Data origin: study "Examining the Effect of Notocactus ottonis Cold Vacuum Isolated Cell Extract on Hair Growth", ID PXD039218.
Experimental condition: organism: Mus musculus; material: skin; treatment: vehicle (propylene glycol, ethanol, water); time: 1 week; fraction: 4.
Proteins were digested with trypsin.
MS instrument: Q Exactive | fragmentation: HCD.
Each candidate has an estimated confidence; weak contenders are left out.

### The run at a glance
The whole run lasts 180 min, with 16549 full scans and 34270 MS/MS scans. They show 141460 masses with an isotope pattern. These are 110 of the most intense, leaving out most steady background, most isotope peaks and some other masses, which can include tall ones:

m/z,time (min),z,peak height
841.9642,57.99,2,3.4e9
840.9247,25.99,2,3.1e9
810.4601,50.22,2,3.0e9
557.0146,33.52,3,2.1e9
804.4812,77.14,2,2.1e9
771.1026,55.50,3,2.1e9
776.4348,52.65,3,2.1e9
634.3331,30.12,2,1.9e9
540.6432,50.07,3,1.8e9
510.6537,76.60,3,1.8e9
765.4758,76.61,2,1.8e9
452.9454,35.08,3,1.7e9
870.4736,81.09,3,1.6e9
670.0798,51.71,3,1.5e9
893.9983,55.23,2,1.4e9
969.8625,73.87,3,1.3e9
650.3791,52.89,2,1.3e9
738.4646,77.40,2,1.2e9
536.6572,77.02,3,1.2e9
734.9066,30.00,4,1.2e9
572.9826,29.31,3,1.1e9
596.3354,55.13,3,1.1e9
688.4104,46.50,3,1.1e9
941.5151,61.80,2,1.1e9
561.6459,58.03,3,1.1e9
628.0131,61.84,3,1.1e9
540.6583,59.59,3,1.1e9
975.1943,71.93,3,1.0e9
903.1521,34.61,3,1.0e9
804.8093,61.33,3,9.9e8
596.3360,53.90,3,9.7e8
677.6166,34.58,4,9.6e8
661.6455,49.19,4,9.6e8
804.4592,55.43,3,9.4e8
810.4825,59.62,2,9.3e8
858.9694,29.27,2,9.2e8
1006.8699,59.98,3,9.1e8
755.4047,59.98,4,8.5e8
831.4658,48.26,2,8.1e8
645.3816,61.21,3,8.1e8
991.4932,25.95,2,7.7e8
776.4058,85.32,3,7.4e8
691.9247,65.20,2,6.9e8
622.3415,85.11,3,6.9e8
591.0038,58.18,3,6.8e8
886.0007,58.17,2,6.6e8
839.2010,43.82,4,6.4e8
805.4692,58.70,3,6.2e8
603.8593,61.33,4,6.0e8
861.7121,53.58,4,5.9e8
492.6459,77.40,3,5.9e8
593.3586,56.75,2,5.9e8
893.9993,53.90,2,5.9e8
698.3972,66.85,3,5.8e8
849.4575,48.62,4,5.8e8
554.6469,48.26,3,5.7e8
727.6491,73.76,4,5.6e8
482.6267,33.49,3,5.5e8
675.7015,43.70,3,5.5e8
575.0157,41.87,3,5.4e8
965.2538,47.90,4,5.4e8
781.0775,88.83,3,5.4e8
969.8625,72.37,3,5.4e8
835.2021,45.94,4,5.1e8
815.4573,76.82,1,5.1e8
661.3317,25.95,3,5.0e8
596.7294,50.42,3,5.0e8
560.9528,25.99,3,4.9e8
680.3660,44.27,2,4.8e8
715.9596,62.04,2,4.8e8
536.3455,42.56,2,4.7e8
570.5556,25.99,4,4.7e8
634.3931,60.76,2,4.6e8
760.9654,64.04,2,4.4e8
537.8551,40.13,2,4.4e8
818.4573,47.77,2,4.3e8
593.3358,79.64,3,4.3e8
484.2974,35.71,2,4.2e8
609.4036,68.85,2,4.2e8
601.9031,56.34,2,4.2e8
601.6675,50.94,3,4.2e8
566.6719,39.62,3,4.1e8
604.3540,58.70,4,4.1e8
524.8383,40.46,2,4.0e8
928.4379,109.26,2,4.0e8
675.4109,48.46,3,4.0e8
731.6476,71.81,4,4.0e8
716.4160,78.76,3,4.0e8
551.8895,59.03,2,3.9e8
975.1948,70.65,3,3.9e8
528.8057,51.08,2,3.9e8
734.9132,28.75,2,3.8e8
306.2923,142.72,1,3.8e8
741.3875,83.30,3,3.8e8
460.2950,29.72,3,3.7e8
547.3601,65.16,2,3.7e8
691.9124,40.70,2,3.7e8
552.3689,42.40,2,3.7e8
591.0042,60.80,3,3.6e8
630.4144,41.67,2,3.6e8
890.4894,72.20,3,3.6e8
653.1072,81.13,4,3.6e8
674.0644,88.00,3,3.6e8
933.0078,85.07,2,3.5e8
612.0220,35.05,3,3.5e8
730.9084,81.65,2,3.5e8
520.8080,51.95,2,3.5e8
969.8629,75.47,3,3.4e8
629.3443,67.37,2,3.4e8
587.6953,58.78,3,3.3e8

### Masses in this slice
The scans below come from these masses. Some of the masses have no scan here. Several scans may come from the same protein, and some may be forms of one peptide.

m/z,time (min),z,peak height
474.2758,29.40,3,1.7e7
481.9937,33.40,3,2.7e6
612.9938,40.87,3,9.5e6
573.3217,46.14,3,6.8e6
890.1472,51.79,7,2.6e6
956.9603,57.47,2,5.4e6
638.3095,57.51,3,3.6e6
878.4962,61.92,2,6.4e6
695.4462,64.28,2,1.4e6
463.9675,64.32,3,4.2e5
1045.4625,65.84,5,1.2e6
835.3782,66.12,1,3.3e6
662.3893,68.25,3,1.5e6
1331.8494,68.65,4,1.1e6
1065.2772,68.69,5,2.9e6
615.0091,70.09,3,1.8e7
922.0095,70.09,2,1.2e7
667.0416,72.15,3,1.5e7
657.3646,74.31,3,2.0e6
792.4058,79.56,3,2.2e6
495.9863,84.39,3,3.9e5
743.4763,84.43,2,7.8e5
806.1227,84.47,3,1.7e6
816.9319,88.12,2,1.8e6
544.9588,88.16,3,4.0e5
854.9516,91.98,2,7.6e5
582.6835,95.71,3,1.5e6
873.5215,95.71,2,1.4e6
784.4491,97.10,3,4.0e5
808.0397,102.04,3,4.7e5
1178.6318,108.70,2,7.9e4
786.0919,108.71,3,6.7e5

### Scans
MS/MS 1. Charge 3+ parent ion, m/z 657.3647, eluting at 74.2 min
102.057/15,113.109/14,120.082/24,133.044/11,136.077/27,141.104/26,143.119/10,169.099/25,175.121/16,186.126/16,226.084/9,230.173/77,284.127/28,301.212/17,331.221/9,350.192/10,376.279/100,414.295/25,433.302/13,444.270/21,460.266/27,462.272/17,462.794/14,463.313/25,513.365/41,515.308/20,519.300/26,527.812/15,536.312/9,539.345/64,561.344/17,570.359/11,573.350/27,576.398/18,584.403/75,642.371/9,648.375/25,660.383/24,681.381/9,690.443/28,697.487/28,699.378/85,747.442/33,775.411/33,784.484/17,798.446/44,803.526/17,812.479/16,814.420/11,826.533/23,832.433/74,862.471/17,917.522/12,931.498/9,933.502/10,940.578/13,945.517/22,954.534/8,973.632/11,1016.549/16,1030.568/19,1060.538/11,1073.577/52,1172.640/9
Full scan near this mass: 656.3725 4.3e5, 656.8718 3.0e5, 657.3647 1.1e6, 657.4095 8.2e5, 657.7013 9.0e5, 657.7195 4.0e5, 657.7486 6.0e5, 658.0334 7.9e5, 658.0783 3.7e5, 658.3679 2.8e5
Best match: (+229.16)-TELSN(+0.98)GLAGVVC(+57.02)YK(+229.16) (almost certain, 99%)
Protein: Complement factor I (Cfi, Q61129, Mus musculus)
Peak labels:
102.057,immonium E
133.044,immonium C(cam)
136.077,immonium Y
230.173,tag ion
331.221,b1
350.192,y3++
376.279,y1
460.266,b2
539.345,y2
573.350,b3
642.371,b4-H2O
660.383,b4
699.378,y3
775.411,b5
798.446,y4
814.420,b6-H2O
832.433,b6
917.522,a7
945.517,b7
954.534,y6
1016.549,b8
1073.577,b9
1172.640,b10

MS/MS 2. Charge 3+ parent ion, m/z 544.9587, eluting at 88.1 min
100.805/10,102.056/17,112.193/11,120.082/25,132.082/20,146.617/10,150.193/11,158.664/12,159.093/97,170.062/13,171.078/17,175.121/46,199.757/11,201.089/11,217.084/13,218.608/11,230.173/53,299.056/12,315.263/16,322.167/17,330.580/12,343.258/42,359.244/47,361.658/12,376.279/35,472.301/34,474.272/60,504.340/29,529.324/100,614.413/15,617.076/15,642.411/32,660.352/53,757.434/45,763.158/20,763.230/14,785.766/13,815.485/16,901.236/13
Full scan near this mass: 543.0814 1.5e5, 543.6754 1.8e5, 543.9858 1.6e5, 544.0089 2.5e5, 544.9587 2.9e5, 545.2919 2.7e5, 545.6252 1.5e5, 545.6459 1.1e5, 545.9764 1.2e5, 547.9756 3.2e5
Best match: (+229.16)-LEGLDTDWDALR (almost certain, 99%)
Protein: Spectrin beta chain, erythrocytic (Sptb, P15508, Mus musculus)
Peak labels:
102.056,immonium E
159.093,immonium W
175.121,y1
217.084,internal DT
230.173,tag ion
315.263,a1
322.167,y5-NH3++
343.258,b1
359.244,y3
472.301,b2
474.272,y4
529.324,b3
614.413,a4
642.411,b4
660.352,y5
757.434,b5

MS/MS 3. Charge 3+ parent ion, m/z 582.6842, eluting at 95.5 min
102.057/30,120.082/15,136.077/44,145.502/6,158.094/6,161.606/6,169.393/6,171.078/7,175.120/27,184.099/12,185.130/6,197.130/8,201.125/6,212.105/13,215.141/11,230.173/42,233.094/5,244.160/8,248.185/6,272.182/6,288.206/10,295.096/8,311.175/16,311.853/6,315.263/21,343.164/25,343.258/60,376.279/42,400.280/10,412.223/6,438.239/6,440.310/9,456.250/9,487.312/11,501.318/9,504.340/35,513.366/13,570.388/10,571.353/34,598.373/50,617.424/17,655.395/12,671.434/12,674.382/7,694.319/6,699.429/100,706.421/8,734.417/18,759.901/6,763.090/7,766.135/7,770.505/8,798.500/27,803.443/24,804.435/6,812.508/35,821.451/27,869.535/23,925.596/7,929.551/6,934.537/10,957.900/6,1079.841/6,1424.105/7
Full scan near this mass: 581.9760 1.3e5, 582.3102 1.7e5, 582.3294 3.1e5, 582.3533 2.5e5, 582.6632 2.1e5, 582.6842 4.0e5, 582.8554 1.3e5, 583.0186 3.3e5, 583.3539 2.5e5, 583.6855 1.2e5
Best match: (+229.16)-IPMYSIITPNVLR (almost certain, 99%)
Protein: Complement C3 (C3, P01027, Mus musculus)
Peak labels:
136.077,immonium Y
158.094,y1-NH3
175.120,y1
197.130,internal IT-H2O
201.125,internal SI
212.105,internal PN
215.141,internal IT
230.173,tag ion
288.206,y2
311.175,internal PNV
315.263,a1
343.258,b1
412.223,internal TPNV
440.310,b2
501.318,y4
571.353,b3
598.373,y5
699.429,y6
706.421,a4
734.417,b4
803.443,b5-H2O
812.508,y7
821.451,b5
925.596,y8
934.537,b6

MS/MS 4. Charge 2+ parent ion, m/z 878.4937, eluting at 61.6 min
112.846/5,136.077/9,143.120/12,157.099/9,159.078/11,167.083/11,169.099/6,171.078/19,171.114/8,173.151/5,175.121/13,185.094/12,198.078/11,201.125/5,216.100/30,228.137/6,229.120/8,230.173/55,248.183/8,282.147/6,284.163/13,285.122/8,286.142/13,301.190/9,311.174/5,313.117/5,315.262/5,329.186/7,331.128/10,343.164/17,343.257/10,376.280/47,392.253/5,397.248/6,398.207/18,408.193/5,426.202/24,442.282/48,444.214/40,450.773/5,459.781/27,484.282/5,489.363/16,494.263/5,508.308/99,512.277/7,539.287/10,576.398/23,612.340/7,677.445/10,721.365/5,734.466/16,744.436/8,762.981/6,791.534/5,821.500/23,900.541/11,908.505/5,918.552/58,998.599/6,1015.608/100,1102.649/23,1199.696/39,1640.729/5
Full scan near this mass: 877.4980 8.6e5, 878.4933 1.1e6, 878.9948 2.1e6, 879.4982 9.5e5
Best match: TGGLDLPSPPSGTSLK(+229.16) (almost certain, 99%)
Protein: Procollagen C-endopeptidase enhancer 1 (Pcolce, Q61398, Mus musculus)
Peak labels:
143.120,internal GL-CO
157.099,internal PS-CO
159.078,b2
167.083,internal PS-H2O
171.114,internal GL
185.094,internal PS
201.125,internal SL
216.100,b3
228.137,internal GGL
229.120,internal LD
230.173,tag ion
282.147,internal PSP
286.142,internal GLD
301.190,a4
311.174,b4-H2O
329.186,b4
343.164,internal GGLD
376.280,y1
426.202,b5-H2O
444.214,b5
489.363,y2
508.308,y8++
539.287,b6-H2O
576.398,y3
677.445,y4
734.466,y5
821.500,y6
900.541,y7-H2O
918.552,y7
1015.608,y8
1102.649,y9
1199.696,y10

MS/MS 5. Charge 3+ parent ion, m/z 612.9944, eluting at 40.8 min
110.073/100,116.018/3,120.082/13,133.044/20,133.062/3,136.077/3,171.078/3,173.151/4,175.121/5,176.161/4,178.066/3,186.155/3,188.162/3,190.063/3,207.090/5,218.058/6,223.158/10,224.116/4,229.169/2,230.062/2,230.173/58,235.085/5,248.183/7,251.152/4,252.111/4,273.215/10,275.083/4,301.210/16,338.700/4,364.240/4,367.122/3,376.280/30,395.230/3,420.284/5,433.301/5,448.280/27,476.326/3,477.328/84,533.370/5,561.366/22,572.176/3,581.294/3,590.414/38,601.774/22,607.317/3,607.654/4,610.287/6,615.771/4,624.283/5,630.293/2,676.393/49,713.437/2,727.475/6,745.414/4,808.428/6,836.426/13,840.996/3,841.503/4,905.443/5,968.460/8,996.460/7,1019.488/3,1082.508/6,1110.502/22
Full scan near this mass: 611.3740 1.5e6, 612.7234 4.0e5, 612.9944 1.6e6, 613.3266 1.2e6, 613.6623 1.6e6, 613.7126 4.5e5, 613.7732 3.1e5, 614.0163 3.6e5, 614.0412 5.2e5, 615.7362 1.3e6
Best match: (+229.16)-AFIDC(+57.02)C(+57.02)NHITK(+229.16) (almost certain, 99%)
Protein: Complement C3 (C3, P01027, Mus musculus)
Peak labels:
110.073,immonium H
120.082,immonium F
133.044,immonium C(cam)
223.158,internal HI-CO
224.116,internal NH-CO
230.173,tag ion
251.152,internal HI
252.111,internal NH
273.215,a1
275.083,internal C(+57.02)N
301.210,b1
364.240,y4++
376.280,y1
420.284,a2
448.280,b2
477.328,y2
533.370,a3
561.366,b3
572.176,internal C(+57.02)C(+57.02)NH
581.294,y7++
590.414,y3
607.317,prec-NH3+++
607.654,prec-NH3+++ 13C
615.771,b8-NH3++
624.283,b8++
630.293,y8-NH3++
676.393,b4
727.475,y4
808.428,a5
836.426,b5
968.460,a6
996.460,b6
1082.508,a7
1110.502,b7

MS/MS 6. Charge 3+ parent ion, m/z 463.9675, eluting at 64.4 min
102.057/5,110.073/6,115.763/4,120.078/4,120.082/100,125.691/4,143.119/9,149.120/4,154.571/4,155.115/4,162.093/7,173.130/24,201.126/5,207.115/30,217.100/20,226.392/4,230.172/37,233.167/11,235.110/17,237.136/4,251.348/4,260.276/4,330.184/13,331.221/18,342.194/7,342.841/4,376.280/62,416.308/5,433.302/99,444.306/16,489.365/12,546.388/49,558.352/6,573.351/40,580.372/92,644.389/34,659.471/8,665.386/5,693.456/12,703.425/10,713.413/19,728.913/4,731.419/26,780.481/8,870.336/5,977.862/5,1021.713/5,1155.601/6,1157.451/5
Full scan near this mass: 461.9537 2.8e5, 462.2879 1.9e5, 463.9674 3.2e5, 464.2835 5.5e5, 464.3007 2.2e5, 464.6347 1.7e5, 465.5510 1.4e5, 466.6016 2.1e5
Best match: (+229.16)-TLEASLGLK(+229.16) (almost certain, 99%)
Protein: Torsin-1A-interacting protein 1 (Tor1aip1, Q921T2, Mus musculus)
Peak labels:
102.057,immonium E
230.172,tag ion
331.221,b1
376.280,y1
416.308,a2
444.306,b2
489.365,y2
546.388,y3
573.351,b3
644.389,b4
659.471,y4
703.425,a5
713.413,b5-H2O
731.419,b5

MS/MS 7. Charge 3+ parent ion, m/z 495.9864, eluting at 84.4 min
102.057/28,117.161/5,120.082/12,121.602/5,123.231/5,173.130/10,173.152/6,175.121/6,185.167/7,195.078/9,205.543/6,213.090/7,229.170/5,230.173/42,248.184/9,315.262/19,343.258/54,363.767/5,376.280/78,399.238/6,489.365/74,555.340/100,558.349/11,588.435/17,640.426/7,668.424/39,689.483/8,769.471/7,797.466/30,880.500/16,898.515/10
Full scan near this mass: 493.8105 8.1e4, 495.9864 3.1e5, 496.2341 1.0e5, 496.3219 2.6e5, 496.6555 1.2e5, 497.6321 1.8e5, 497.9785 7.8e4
Best match: (+229.16)-LPDLETVIK(+229.16) (almost certain, 99%)
Protein: Deoxyribonuclease-2-alpha (Dnase2, P56542, Mus musculus)
Peak labels:
102.057,immonium E
213.090,internal PD
230.173,tag ion
315.262,a1
343.258,b1
376.280,y1
489.365,y2
555.340,b3
588.435,y3
640.426,a4
668.424,b4
689.483,y4
769.471,a5
797.466,b5
880.500,b6-H2O
898.515,b6

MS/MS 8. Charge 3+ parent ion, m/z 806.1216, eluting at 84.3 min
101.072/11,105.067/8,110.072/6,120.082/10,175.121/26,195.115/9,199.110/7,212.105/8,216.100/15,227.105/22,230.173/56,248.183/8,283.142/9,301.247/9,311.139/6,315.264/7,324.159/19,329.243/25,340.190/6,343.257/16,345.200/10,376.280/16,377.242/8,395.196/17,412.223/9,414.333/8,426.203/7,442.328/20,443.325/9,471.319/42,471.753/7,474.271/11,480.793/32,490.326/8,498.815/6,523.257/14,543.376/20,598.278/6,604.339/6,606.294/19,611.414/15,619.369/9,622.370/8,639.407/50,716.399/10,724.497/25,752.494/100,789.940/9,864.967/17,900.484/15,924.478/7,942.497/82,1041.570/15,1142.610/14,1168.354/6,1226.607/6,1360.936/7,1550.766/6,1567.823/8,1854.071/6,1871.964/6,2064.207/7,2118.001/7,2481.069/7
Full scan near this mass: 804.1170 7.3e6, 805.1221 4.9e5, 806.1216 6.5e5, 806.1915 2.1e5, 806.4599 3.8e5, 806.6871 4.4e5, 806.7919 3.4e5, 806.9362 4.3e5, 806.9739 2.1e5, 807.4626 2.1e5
Best match: (+229.16)-LQPALPPEAQTVPELEEVAR (almost certain, 99%)
Protein: RelA-associated inhibitor (Ppp1r13l, Q5I1X5, Mus musculus)
Peak labels:
101.072,immonium Q
175.121,y1
195.115,internal PP
199.110,internal PE-CO
227.105,internal PE
230.173,tag ion
315.264,a1
324.159,internal PPE
340.190,internal PEL
343.257,b1
395.196,internal PPEA
426.203,internal PEAQ
443.325,a2
471.319,b2
471.753,y8++
474.271,y4
523.257,internal PPEAQ
598.278,internal PELEE
611.414,a4
639.407,b4
716.399,y6
724.497,a5
752.494,b5
924.478,y8-H2O
942.497,y8
1041.570,y9
1142.610,y10
1550.766,y14-NH3
1567.823,y14

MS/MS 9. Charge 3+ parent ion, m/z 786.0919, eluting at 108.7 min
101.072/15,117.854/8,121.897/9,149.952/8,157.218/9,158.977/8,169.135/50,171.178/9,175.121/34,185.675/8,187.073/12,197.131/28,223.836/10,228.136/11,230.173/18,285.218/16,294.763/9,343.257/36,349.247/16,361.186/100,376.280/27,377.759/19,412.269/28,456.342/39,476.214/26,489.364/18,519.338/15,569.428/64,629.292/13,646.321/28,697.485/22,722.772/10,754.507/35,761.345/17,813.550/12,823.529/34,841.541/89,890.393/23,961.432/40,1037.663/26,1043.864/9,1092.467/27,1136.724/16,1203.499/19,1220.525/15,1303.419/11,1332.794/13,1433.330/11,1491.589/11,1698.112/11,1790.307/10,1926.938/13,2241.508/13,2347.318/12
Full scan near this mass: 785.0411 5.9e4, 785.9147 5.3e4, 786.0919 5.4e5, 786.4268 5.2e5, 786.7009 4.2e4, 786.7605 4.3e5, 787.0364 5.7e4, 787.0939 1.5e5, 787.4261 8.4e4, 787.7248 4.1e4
Best match: (+229.16)-IILQGSPVVQMAEDAVDGER (almost certain, 99%)
Protein: Complement C3 (C3, P01027, Mus musculus)
Peak labels:
101.072,immonium Q
169.135,internal PV-CO
175.121,y1
187.073,internal DA
197.131,internal PV
228.136,internal VQ
230.173,tag ion
343.257,b1
361.186,y3
456.342,b2
476.214,y4
569.428,b3
629.292,y6-NH3
646.321,y6
697.485,b4
754.507,b5
761.345,y7
813.550,a6
823.529,b6-H2O
841.541,b6
890.393,y8
961.432,y9
1037.663,b8
1092.467,y10
1136.724,b9
1203.499,y11-NH3
1220.525,y11

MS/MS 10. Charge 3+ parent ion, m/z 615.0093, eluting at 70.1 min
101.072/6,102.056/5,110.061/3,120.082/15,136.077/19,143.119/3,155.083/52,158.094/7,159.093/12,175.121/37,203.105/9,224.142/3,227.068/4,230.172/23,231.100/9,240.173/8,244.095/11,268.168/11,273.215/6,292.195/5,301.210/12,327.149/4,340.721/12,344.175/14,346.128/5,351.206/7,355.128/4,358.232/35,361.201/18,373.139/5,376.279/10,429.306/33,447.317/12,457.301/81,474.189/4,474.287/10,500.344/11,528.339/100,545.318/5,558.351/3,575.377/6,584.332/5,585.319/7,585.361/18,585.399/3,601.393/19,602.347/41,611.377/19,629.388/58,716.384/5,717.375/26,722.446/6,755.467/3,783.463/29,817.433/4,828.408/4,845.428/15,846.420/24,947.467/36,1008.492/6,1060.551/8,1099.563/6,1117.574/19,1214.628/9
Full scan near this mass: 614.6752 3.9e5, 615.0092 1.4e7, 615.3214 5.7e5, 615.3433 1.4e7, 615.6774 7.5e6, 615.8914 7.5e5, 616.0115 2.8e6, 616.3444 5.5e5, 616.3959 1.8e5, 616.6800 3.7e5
Best match: (+229.16)-AGVATPGLTEDQLWR (almost certain, 99%)
Protein: Sideroflexin-3 (Sfxn3, Q91V61, Mus musculus)
Peak labels:
101.072,immonium Q
102.056,immonium E
155.083,internal PG
158.094,y1-NH3
159.093,immonium W
175.121,y1
203.105,internal TE-CO
230.172,tag ion
231.100,internal TE
244.095,internal DQ
268.168,internal PGL
273.215,a1
301.210,b1
344.175,y2-NH3
346.128,internal TED
355.128,internal EDQ-H2O
358.232,b2
361.201,y2
373.139,internal EDQ
429.306,a3
457.301,b3
474.189,internal TEDQ
474.287,y3
500.344,a4
528.339,b4
584.332,y4-H2O
585.319,y4-NH3
601.393,a5
602.347,y4
611.377,b5-H2O
629.388,b5
717.375,y5
755.467,a7
783.463,b7
828.408,y6-H2O
846.420,y6
947.467,y7
1060.551,y8
1099.563,y9-H2O
1117.574,y9
1214.628,y10

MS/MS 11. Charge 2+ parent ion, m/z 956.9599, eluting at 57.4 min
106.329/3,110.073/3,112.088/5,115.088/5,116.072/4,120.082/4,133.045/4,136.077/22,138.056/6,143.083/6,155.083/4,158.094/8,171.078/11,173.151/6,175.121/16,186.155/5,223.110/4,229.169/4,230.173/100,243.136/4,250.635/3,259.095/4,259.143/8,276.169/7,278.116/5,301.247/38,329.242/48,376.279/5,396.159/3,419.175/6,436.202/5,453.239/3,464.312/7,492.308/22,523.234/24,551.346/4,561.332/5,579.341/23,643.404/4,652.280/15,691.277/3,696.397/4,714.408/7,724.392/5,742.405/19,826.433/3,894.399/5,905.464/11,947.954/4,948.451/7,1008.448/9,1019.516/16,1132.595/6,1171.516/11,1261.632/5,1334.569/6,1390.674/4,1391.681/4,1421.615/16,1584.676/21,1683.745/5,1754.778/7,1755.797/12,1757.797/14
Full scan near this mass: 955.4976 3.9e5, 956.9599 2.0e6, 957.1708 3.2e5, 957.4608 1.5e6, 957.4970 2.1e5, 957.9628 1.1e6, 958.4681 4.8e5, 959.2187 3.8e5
Best match: (+229.16)-VYSYYNLEESC(+57.02)TR (almost certain, 99%)
Protein: Complement C3 (C3, P01027, Mus musculus)
Peak labels:
112.088,immonium R-NH3
133.045,immonium C(cam)
136.077,immonium Y
158.094,y1-NH3
175.121,y1
230.173,tag ion
243.136,internal LE
259.095,internal EE
259.143,y2-NH3
276.169,y2
278.116,internal YN
301.247,a1
329.242,b1
419.175,y3-NH3
436.202,y3
464.312,a2
492.308,b2
523.234,y4
551.346,a3
561.332,b3-H2O
579.341,b3
652.280,y5
714.408,a4
724.392,b4-H2O
742.405,b4
894.399,y7
905.464,b5
947.954,prec-H2O++
948.451,prec-NH3++
1008.448,y8
1019.516,b6
1132.595,b7
1171.516,y9
1261.632,b8
1334.569,y10
1390.674,b9
1391.681,b9 13C
1421.615,y11
1584.676,y12

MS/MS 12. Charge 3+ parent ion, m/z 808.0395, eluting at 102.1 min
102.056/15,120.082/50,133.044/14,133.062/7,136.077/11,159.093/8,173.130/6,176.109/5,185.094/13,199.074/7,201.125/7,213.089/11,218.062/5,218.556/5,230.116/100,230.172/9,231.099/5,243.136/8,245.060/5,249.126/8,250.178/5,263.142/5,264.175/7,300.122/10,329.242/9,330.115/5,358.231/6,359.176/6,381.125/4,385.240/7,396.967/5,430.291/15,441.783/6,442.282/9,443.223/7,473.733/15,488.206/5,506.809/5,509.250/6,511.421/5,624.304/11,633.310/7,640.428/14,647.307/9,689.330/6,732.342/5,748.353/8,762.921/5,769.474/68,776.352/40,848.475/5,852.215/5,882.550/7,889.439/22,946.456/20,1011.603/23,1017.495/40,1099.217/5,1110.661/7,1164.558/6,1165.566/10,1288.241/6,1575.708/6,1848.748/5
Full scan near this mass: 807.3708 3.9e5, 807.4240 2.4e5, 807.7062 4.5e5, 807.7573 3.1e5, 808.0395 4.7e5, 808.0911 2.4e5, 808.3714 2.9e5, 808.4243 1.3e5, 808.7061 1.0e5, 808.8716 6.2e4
Best match: (+229.16)-QC(+57.02)EELGAFTESMVVYGC(+57.02)PN isolated at M+2 (almost certain, 99%)
Protein: Complement C3 (C3, P01027, Mus musculus)
Peak labels:
102.056,immonium E
120.082,immonium F
133.044,immonium C(cam)
133.062,y1
136.077,immonium Y
213.089,y2-NH3
218.062,internal GC(+57.02)
230.116,y2
230.172,tag ion
231.099,internal TE
243.136,internal EL
249.126,internal FT
263.142,internal VY
358.231,b1
381.125,internal YGC(+57.02)
647.307,b3
748.353,a4
776.352,b4
889.439,b5
946.456,b6
1017.495,b7
1164.558,b8
1165.566,b8 13C

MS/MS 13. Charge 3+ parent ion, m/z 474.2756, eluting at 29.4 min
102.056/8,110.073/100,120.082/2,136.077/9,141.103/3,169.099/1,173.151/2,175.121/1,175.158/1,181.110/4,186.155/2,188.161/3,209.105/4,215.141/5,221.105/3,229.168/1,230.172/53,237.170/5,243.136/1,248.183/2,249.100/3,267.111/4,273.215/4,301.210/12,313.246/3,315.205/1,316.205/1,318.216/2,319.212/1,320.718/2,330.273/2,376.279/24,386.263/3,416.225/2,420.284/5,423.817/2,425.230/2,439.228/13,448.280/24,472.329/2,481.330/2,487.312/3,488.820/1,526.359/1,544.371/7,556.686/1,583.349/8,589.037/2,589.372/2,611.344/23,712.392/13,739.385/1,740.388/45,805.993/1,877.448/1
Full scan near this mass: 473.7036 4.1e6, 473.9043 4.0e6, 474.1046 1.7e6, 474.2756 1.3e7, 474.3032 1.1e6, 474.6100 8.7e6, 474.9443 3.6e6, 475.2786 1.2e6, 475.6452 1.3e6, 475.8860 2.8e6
Best match: (+229.16)-AFYEHAPK(+229.16) (almost certain, 99%)
Protein: Complement C3 (C3, P01027, Mus musculus)
Peak labels:
102.056,immonium E
110.073,immonium H
120.082,immonium F
136.077,immonium Y
141.103,internal AP-CO
169.099,internal AP
181.110,internal HA-CO
209.105,internal HA
230.172,tag ion
237.170,y2++
249.100,internal EH-H2O
267.111,internal EH
273.215,a1
301.210,b1
376.279,y1
420.284,a2
439.228,b5++
448.280,b2
526.359,y3-H2O
544.371,y3
583.349,a3
611.344,b3
712.392,a4
740.388,b4
877.448,b5

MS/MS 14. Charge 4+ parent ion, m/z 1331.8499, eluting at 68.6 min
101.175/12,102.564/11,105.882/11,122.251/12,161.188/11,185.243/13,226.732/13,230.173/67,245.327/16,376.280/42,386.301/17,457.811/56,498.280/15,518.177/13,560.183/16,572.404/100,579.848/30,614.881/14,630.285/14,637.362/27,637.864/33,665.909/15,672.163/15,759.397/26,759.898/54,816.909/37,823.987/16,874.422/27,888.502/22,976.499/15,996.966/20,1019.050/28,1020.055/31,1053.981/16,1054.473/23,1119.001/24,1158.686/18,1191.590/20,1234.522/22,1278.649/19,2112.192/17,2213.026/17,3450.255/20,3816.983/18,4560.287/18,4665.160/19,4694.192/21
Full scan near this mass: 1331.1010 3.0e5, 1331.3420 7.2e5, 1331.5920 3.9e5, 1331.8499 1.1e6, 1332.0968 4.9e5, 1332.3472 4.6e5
Best match: (+229.16)-VK(+229.16)LDEDDEDDDEDDEDDEDDDDDDFDEEETEEK(+229.16)VPVK(+229.16) isolated at M+3 (highly likely, 90%)
Protein: Nucleophosmin (Npm1, Q61937, Mus musculus)
Peak labels:
230.173,tag ion
376.280,y1
457.811,b4++
572.404,y3
579.848,b6++
637.362,b7++
637.864,b7++ 13C
759.397,b9++
759.898,b9++ 13C
816.909,b10++
874.422,b11++
1019.050,y13++
1053.981,b14++
1158.686,b6
1191.590,y16++

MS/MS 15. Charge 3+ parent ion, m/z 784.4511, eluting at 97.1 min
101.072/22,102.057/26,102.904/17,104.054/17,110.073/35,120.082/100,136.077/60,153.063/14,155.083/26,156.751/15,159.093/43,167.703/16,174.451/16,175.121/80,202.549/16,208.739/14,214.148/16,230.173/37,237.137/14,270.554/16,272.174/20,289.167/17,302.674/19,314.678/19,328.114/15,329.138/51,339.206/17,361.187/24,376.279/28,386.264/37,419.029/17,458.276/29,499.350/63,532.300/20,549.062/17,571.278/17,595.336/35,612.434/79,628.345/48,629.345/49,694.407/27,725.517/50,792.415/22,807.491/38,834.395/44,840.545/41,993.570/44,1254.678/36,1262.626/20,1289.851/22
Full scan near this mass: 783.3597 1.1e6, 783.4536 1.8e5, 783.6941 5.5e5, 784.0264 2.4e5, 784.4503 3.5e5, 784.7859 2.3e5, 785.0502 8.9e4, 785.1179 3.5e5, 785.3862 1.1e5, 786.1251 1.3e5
Best match: (+229.16)-GVLLLDQEGGFWLVHSVPR (almost certain, 99%)
Protein: Deoxyribonuclease-2-alpha (Dnase2, P56542, Mus musculus)
Peak labels:
101.072,immonium Q
102.057,immonium E
110.073,immonium H
120.082,immonium F
159.093,immonium W
175.121,y1
230.173,tag ion
237.137,internal VH
272.174,y2
289.167,y5-H2O++
386.264,b2
458.276,y4
499.350,b3
595.336,y5
612.434,b4
694.407,y6
725.517,b5
807.491,y7
840.545,b6
993.570,y8
1254.678,y11

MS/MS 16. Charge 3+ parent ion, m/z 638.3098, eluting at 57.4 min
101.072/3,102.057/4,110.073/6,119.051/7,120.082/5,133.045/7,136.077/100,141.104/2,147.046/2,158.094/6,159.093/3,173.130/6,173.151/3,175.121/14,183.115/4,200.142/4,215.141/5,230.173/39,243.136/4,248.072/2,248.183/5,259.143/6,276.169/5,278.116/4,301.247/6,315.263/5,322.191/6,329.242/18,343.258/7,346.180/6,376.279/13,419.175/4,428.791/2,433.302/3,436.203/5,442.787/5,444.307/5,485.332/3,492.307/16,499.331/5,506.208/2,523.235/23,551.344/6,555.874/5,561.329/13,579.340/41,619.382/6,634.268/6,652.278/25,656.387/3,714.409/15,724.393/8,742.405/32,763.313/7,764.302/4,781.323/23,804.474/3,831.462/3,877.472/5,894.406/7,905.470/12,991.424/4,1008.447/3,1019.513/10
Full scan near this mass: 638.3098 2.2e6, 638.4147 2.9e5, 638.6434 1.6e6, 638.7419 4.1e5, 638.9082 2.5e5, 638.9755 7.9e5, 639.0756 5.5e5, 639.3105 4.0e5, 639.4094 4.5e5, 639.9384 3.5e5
The same neutral mass as scan 11, in a different charge state and at about the same time. Shared peaks include that scan's b6, y1, y2, y3, y4, y5, y7 and y8.
Best match: (+229.16)-VYSYYNLEESC(+57.02)TR (almost certain, 99%)
Protein: Complement C3 (C3, P01027, Mus musculus)
Peak labels:
102.057,immonium E
133.045,immonium C(cam)
136.077,immonium Y
158.094,y1-NH3
175.121,y1
215.141,internal LE-CO
230.173,tag ion
243.136,internal LE
248.072,internal SC(+57.02)
259.143,y2-NH3
276.169,y2
278.116,internal YN
301.247,a1
329.242,b1
419.175,y3-NH3
436.203,y3
492.307,b2
506.208,y4-NH3
523.235,y4
551.344,a3
561.329,b3-H2O
579.340,b3
634.268,y5-H2O
652.278,y5
714.409,a4
724.393,b4-H2O
742.405,b4
763.313,y6-H2O
764.302,y6-NH3
781.323,y6
877.472,a5
894.406,y7
905.470,b5
991.424,y8-NH3
1008.447,y8
1019.513,b6

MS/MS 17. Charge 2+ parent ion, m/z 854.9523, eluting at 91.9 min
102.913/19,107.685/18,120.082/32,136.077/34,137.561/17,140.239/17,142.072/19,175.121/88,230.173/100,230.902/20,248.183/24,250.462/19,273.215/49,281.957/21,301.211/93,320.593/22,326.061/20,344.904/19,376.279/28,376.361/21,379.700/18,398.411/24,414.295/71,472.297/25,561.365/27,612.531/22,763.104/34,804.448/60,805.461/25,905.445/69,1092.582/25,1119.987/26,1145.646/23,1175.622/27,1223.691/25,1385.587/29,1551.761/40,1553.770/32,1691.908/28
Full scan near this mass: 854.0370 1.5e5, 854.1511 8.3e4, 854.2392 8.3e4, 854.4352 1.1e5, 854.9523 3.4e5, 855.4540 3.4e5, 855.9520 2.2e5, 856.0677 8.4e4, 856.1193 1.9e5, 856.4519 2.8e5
Best match: (+229.16)-ALFAGDIEEMVER (almost certain, 99%)
Protein: Zinc phosphodiesterase ELAC protein 2 (Elac2, Q80Y81, Mus musculus)
Peak labels:
120.082,immonium F
175.121,y1
230.173,tag ion
273.215,a1
301.211,b1
414.295,b2
561.365,b3
804.448,b6
905.445,y7
1175.622,b9

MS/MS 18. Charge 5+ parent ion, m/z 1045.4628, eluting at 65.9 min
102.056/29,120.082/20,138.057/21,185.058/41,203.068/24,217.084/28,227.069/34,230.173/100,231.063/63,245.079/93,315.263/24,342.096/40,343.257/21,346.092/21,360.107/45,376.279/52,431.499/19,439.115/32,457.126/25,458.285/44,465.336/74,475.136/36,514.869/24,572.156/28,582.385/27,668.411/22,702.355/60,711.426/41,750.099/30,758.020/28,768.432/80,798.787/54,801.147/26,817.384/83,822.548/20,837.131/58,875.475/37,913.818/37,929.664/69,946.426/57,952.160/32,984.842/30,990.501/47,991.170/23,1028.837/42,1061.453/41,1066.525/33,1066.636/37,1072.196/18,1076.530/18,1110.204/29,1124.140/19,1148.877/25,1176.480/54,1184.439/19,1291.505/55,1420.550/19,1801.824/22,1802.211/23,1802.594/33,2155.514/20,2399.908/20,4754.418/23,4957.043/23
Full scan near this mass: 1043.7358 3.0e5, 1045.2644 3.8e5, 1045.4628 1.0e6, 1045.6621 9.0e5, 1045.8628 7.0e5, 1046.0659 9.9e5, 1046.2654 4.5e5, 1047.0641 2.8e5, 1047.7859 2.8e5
Best match: (+229.16)-LDEDDEDDDEDDEDDEDDDDDDFDEEETEEK(+229.16)VPVK(+229.16)K(+229.16) isolated at M+1 (almost certain, 99%)
Protein: Nucleophosmin (Npm1, Q61937, Mus musculus)
Peak labels:
102.056,immonium E
120.082,immonium F
203.068,internal DD-CO
217.084,internal DE-CO
227.069,internal DE-H2O
230.173,tag ion
231.063,internal DD
245.079,internal DE
315.263,a1
342.096,internal DED-H2O
343.257,b1
346.092,internal DDD
360.107,internal DED
376.279,y1
458.285,b2
465.336,y4++
475.136,internal DEDD
514.869,y5++
582.385,y9+++
668.411,y11+++
702.355,b4
711.426,y12+++
758.020,y7++
798.787,y14+++
817.384,b5
822.548,y8++
837.131,y15+++
875.475,y16+++
913.818,y17+++
929.664,y4
946.426,b6
952.160,y18+++
990.501,y19+++
1028.837,y20+++
1061.453,b7
1066.636,y12++
1110.204,y22+++
1124.140,y13++
1176.480,b8
1291.505,b9
1420.550,b10

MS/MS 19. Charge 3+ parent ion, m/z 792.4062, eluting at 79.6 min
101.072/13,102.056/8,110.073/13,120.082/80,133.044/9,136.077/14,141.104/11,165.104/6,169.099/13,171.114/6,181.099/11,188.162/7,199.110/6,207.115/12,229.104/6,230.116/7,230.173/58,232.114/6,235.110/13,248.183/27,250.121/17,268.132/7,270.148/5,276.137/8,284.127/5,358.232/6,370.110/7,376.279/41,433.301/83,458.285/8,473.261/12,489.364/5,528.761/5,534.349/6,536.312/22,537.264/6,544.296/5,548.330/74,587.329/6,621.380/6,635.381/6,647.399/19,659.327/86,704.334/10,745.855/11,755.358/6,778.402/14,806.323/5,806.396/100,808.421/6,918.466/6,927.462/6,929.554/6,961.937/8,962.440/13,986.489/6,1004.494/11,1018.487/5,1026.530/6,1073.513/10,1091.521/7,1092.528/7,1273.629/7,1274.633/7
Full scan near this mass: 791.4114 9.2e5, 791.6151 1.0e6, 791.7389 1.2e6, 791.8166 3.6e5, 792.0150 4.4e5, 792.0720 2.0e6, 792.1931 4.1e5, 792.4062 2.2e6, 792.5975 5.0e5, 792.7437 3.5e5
Best match: (+229.16)-QDADFPTSLSFQC(+57.02)VN(+0.98)GK(+229.16) isolated at M+2 (highly likely, 90%)
Protein: Complement factor I (Cfi, Q61129, Mus musculus)
Peak labels:
101.072,immonium Q
120.082,immonium F
133.044,immonium C(cam)
171.114,internal PT-CO
181.099,internal PT-H2O
199.110,internal PT
207.115,internal SF-CO
230.173,tag ion
235.110,internal SF
276.137,internal FQ
358.232,b1
376.279,y1
433.301,y2
473.261,b2
544.296,b3
548.330,y3
647.399,y4
659.327,b4
778.402,a5
806.396,b5
918.466,y6-NH3
986.489,b7-H2O
1004.494,b7
1073.513,b8-H2O
1273.629,b10-H2O
1274.633,b10-NH3

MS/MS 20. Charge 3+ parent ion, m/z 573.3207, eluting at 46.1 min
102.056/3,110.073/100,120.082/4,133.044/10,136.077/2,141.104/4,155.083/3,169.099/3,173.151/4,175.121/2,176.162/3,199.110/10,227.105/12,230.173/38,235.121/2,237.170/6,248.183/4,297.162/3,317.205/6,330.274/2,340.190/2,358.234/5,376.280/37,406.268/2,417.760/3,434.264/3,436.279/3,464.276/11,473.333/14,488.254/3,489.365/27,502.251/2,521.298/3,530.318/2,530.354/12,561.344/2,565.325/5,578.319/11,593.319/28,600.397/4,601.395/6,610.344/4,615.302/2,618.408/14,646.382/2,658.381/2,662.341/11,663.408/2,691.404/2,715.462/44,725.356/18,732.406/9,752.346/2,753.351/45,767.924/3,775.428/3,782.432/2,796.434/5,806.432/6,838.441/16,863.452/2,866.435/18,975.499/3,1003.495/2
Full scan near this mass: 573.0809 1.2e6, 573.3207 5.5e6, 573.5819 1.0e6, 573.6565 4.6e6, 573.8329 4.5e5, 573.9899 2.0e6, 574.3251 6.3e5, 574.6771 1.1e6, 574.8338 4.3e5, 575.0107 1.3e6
Best match: (+229.16)-SFEC(+57.02)LHPEIK(+229.16) (almost certain, 99%)
Protein: Complement factor I (Cfi, Q61129, Mus musculus)
Peak labels:
102.056,immonium E
110.073,immonium H
120.082,immonium F
133.044,immonium C(cam)
199.110,internal PE-CO
227.105,internal PE
230.173,tag ion
235.121,internal HP
317.205,b1
340.190,internal PEI
358.234,y4++
376.280,y1
417.760,y5-H2O++
436.279,a2
464.276,b2
489.365,y2
502.251,b6++
565.325,a3
593.319,b3
600.397,y3-H2O
615.302,b8++
618.408,y3
715.462,y4
725.356,a4
753.351,b4
838.441,a5
866.435,b5
975.499,a6
1003.495,b6

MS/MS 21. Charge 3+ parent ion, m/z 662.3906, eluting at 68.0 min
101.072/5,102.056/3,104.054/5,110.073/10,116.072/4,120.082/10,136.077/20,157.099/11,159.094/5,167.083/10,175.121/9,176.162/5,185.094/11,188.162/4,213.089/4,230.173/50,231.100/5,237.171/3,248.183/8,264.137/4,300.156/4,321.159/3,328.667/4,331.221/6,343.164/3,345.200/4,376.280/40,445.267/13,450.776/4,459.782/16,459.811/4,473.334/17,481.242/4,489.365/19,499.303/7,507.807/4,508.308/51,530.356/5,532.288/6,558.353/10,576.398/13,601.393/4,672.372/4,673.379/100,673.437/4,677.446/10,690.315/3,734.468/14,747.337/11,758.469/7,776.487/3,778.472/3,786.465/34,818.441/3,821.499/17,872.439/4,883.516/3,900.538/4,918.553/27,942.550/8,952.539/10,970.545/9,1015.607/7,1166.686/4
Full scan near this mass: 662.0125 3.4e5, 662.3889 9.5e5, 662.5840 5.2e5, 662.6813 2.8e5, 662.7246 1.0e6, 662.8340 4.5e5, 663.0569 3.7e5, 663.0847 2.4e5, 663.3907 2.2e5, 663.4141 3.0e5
Against scan 4, the neutral mass is about 229.18 Da heavier. The peaks in common include that scan's y2, y3, y4, y5, y6, y7, y8 and y8++. Moved by the same mass: scan 4's b3 to 445.267, b4 to 558.353, b5 to 673.379.
Best match: (+229.16)-TGGLDLPSPPSGTSLK(+229.16) (almost certain, 99%)
Protein: Procollagen C-endopeptidase enhancer 1 (Pcolce, Q61398, Mus musculus)
Peak labels:
157.099,internal PS-CO
167.083,internal PS-H2O
185.094,internal PS
230.173,tag ion
331.221,b1
343.164,internal GGLD
376.280,y1
445.267,b3
450.776,y7-H2O++
459.782,y7++
489.365,y2
499.303,y8-H2O++
508.308,y8++
530.356,a4
558.353,b4
576.398,y3
673.379,b5
677.446,y4
734.468,y5
758.469,a6
786.465,b6
821.499,y6
883.516,b7
900.538,y7-H2O
918.553,y7
942.550,a8
952.539,b8-H2O
970.545,b8
1015.607,y8

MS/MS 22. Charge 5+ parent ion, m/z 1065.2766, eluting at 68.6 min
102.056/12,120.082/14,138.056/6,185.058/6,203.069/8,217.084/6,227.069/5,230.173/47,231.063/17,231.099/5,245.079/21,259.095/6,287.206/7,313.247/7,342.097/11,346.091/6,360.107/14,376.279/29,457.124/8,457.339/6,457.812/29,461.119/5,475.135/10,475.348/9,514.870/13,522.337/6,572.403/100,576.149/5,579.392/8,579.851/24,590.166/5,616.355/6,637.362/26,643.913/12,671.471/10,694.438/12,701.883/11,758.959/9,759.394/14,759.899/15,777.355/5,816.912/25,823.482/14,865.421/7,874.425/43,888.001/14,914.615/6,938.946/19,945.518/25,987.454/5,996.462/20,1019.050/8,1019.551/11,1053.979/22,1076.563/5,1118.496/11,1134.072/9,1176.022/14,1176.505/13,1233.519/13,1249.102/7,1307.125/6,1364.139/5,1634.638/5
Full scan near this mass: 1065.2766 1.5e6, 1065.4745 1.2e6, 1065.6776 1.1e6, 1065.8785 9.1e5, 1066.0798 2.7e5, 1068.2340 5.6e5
Best match: (+229.16)-VK(+229.16)LDEDDEDDDEDDEDDEDDDDDDFDEEETEEK(+229.16)VPVK(+229.16) isolated at M+1 (almost certain, 99%)
Protein: Nucleophosmin (Npm1, Q61937, Mus musculus)
Peak labels:
102.056,immonium E
120.082,immonium F
203.069,internal DD-CO
217.084,internal DE-CO
227.069,internal DE-H2O
230.173,tag ion
231.063,internal DD
231.099,internal ET
245.079,internal DE
259.095,internal EE
342.097,internal DED-H2O
346.091,internal DDD
360.107,internal DED
376.279,y1
457.339,y2-H2O
457.812,b4++
461.119,internal DDDD
475.135,internal DEDD
475.348,y2
514.870,y5++
522.337,b5++
572.403,y3
579.392,y6++
579.851,b6++
616.355,internal EEK(+229.16)
637.362,b7++
643.913,y7++
671.471,y4
694.438,y8++
701.883,b8++
758.959,y9++
759.394,b9++
759.899,b9++ 13C
816.912,b10++
823.482,y10++
865.421,b11-H2O++
874.425,b11++
888.001,y11++
914.615,b4
938.946,b12++
945.518,y12++
987.454,b13-H2O++
996.462,b13++
1019.050,y13++
1019.551,y13++ 13C
1053.979,b14++
1076.563,y14++
1118.496,b15++
1134.072,y15++
1233.519,b17++
1249.102,y17++
1364.139,y19++

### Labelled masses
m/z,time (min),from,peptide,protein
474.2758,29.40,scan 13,(+229.16)-AFYEHAPK(+229.16),C3
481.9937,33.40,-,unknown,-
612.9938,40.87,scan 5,(+229.16)-AFIDC(+57.02)C(+57.02)NHITK(+229.16),C3
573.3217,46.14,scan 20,(+229.16)-SFEC(+57.02)LHPEIK(+229.16),Cfi
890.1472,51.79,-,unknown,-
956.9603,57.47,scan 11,(+229.16)-VYSYYNLEESC(+57.02)TR,C3
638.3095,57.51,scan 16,(+229.16)-VYSYYNLEESC(+57.02)TR,C3
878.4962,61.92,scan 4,TGGLDLPSPPSGTSLK(+229.16),Pcolce
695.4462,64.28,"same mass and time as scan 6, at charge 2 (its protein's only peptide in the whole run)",(+229.16)-TLEASLGLK(+229.16),Tor1aip1 (rests on one peptide)
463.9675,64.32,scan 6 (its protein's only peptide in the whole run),(+229.16)-TLEASLGLK(+229.16),Tor1aip1 (rests on one peptide)
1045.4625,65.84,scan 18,(+229.16)-LDEDDEDDDEDDEDDEDDDDDDFDEEETEEK(+229.16)VPVK(+229.16)K(+229.16) isolated at M+1,Npm1
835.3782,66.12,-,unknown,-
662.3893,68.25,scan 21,(+229.16)-TGGLDLPSPPSGTSLK(+229.16),Pcolce
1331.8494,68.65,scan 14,(+229.16)-VK(+229.16)LDEDDEDDDEDDEDDEDDDDDDFDEEETEEK(+229.16)VPVK(+229.16) isolated at M+3,Npm1
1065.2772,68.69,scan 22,(+229.16)-VK(+229.16)LDEDDEDDDEDDEDDEDDDDDDFDEEETEEK(+229.16)VPVK(+229.16) isolated at M+1,Npm1
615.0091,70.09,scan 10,(+229.16)-AGVATPGLTEDQLWR,Sfxn3
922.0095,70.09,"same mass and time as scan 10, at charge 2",(+229.16)-AGVATPGLTEDQLWR,Sfxn3
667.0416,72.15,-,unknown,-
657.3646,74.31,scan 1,(+229.16)-TELSN(+0.98)GLAGVVC(+57.02)YK(+229.16),Cfi
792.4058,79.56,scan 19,(+229.16)-QDADFPTSLSFQC(+57.02)VN(+0.98)GK(+229.16) isolated at M+2,Cfi
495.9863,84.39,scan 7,(+229.16)-LPDLETVIK(+229.16),Dnase2
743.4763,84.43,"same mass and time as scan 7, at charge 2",(+229.16)-LPDLETVIK(+229.16),Dnase2
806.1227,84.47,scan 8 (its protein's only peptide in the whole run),(+229.16)-LQPALPPEAQTVPELEEVAR,Ppp1r13l (rests on one peptide)
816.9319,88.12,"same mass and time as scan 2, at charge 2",(+229.16)-LEGLDTDWDALR,Sptb
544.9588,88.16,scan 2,(+229.16)-LEGLDTDWDALR,Sptb
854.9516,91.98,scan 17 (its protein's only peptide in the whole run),(+229.16)-ALFAGDIEEMVER,Elac2 (rests on one peptide)
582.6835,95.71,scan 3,(+229.16)-IPMYSIITPNVLR,C3
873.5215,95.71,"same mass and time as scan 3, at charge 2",(+229.16)-IPMYSIITPNVLR,C3
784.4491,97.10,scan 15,(+229.16)-GVLLLDQEGGFWLVHSVPR,Dnase2
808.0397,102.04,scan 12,(+229.16)-QC(+57.02)EELGAFTESMVVYGC(+57.02)PN isolated at M+2,C3
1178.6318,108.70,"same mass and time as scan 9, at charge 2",(+229.16)-IILQGSPVVQMAEDAVDGER,C3
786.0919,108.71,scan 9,(+229.16)-IILQGSPVVQMAEDAVDGER,C3

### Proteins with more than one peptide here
- Scans 1, 19 and 20: 3 peptides of Complement factor I (Cfi, Q61129, Mus musculus). These scans cover residues 93-102 and 208-238 of its 603 residues.
- Scans 3, 5, 9, 11, 12, 13 and 16: 6 peptides of Complement C3 (C3, P01027, Mus musculus). These scans cover residues 25-37, 209-216, 723-733, 980-999, 1479-1491 and 1645-1663 of its 1663 residues.
- Scans 7 and 15: 2 peptides of Deoxyribonuclease-2-alpha (Dnase2, P56542, Mus musculus). These scans cover residues 118-136 and 196-204 of its 353 residues.
- Scans 14, 18 and 22: 2 peptides of Nucleophosmin (Npm1, Q61937, Mus musculus). These scans cover residues 156-193 of its 292 residues.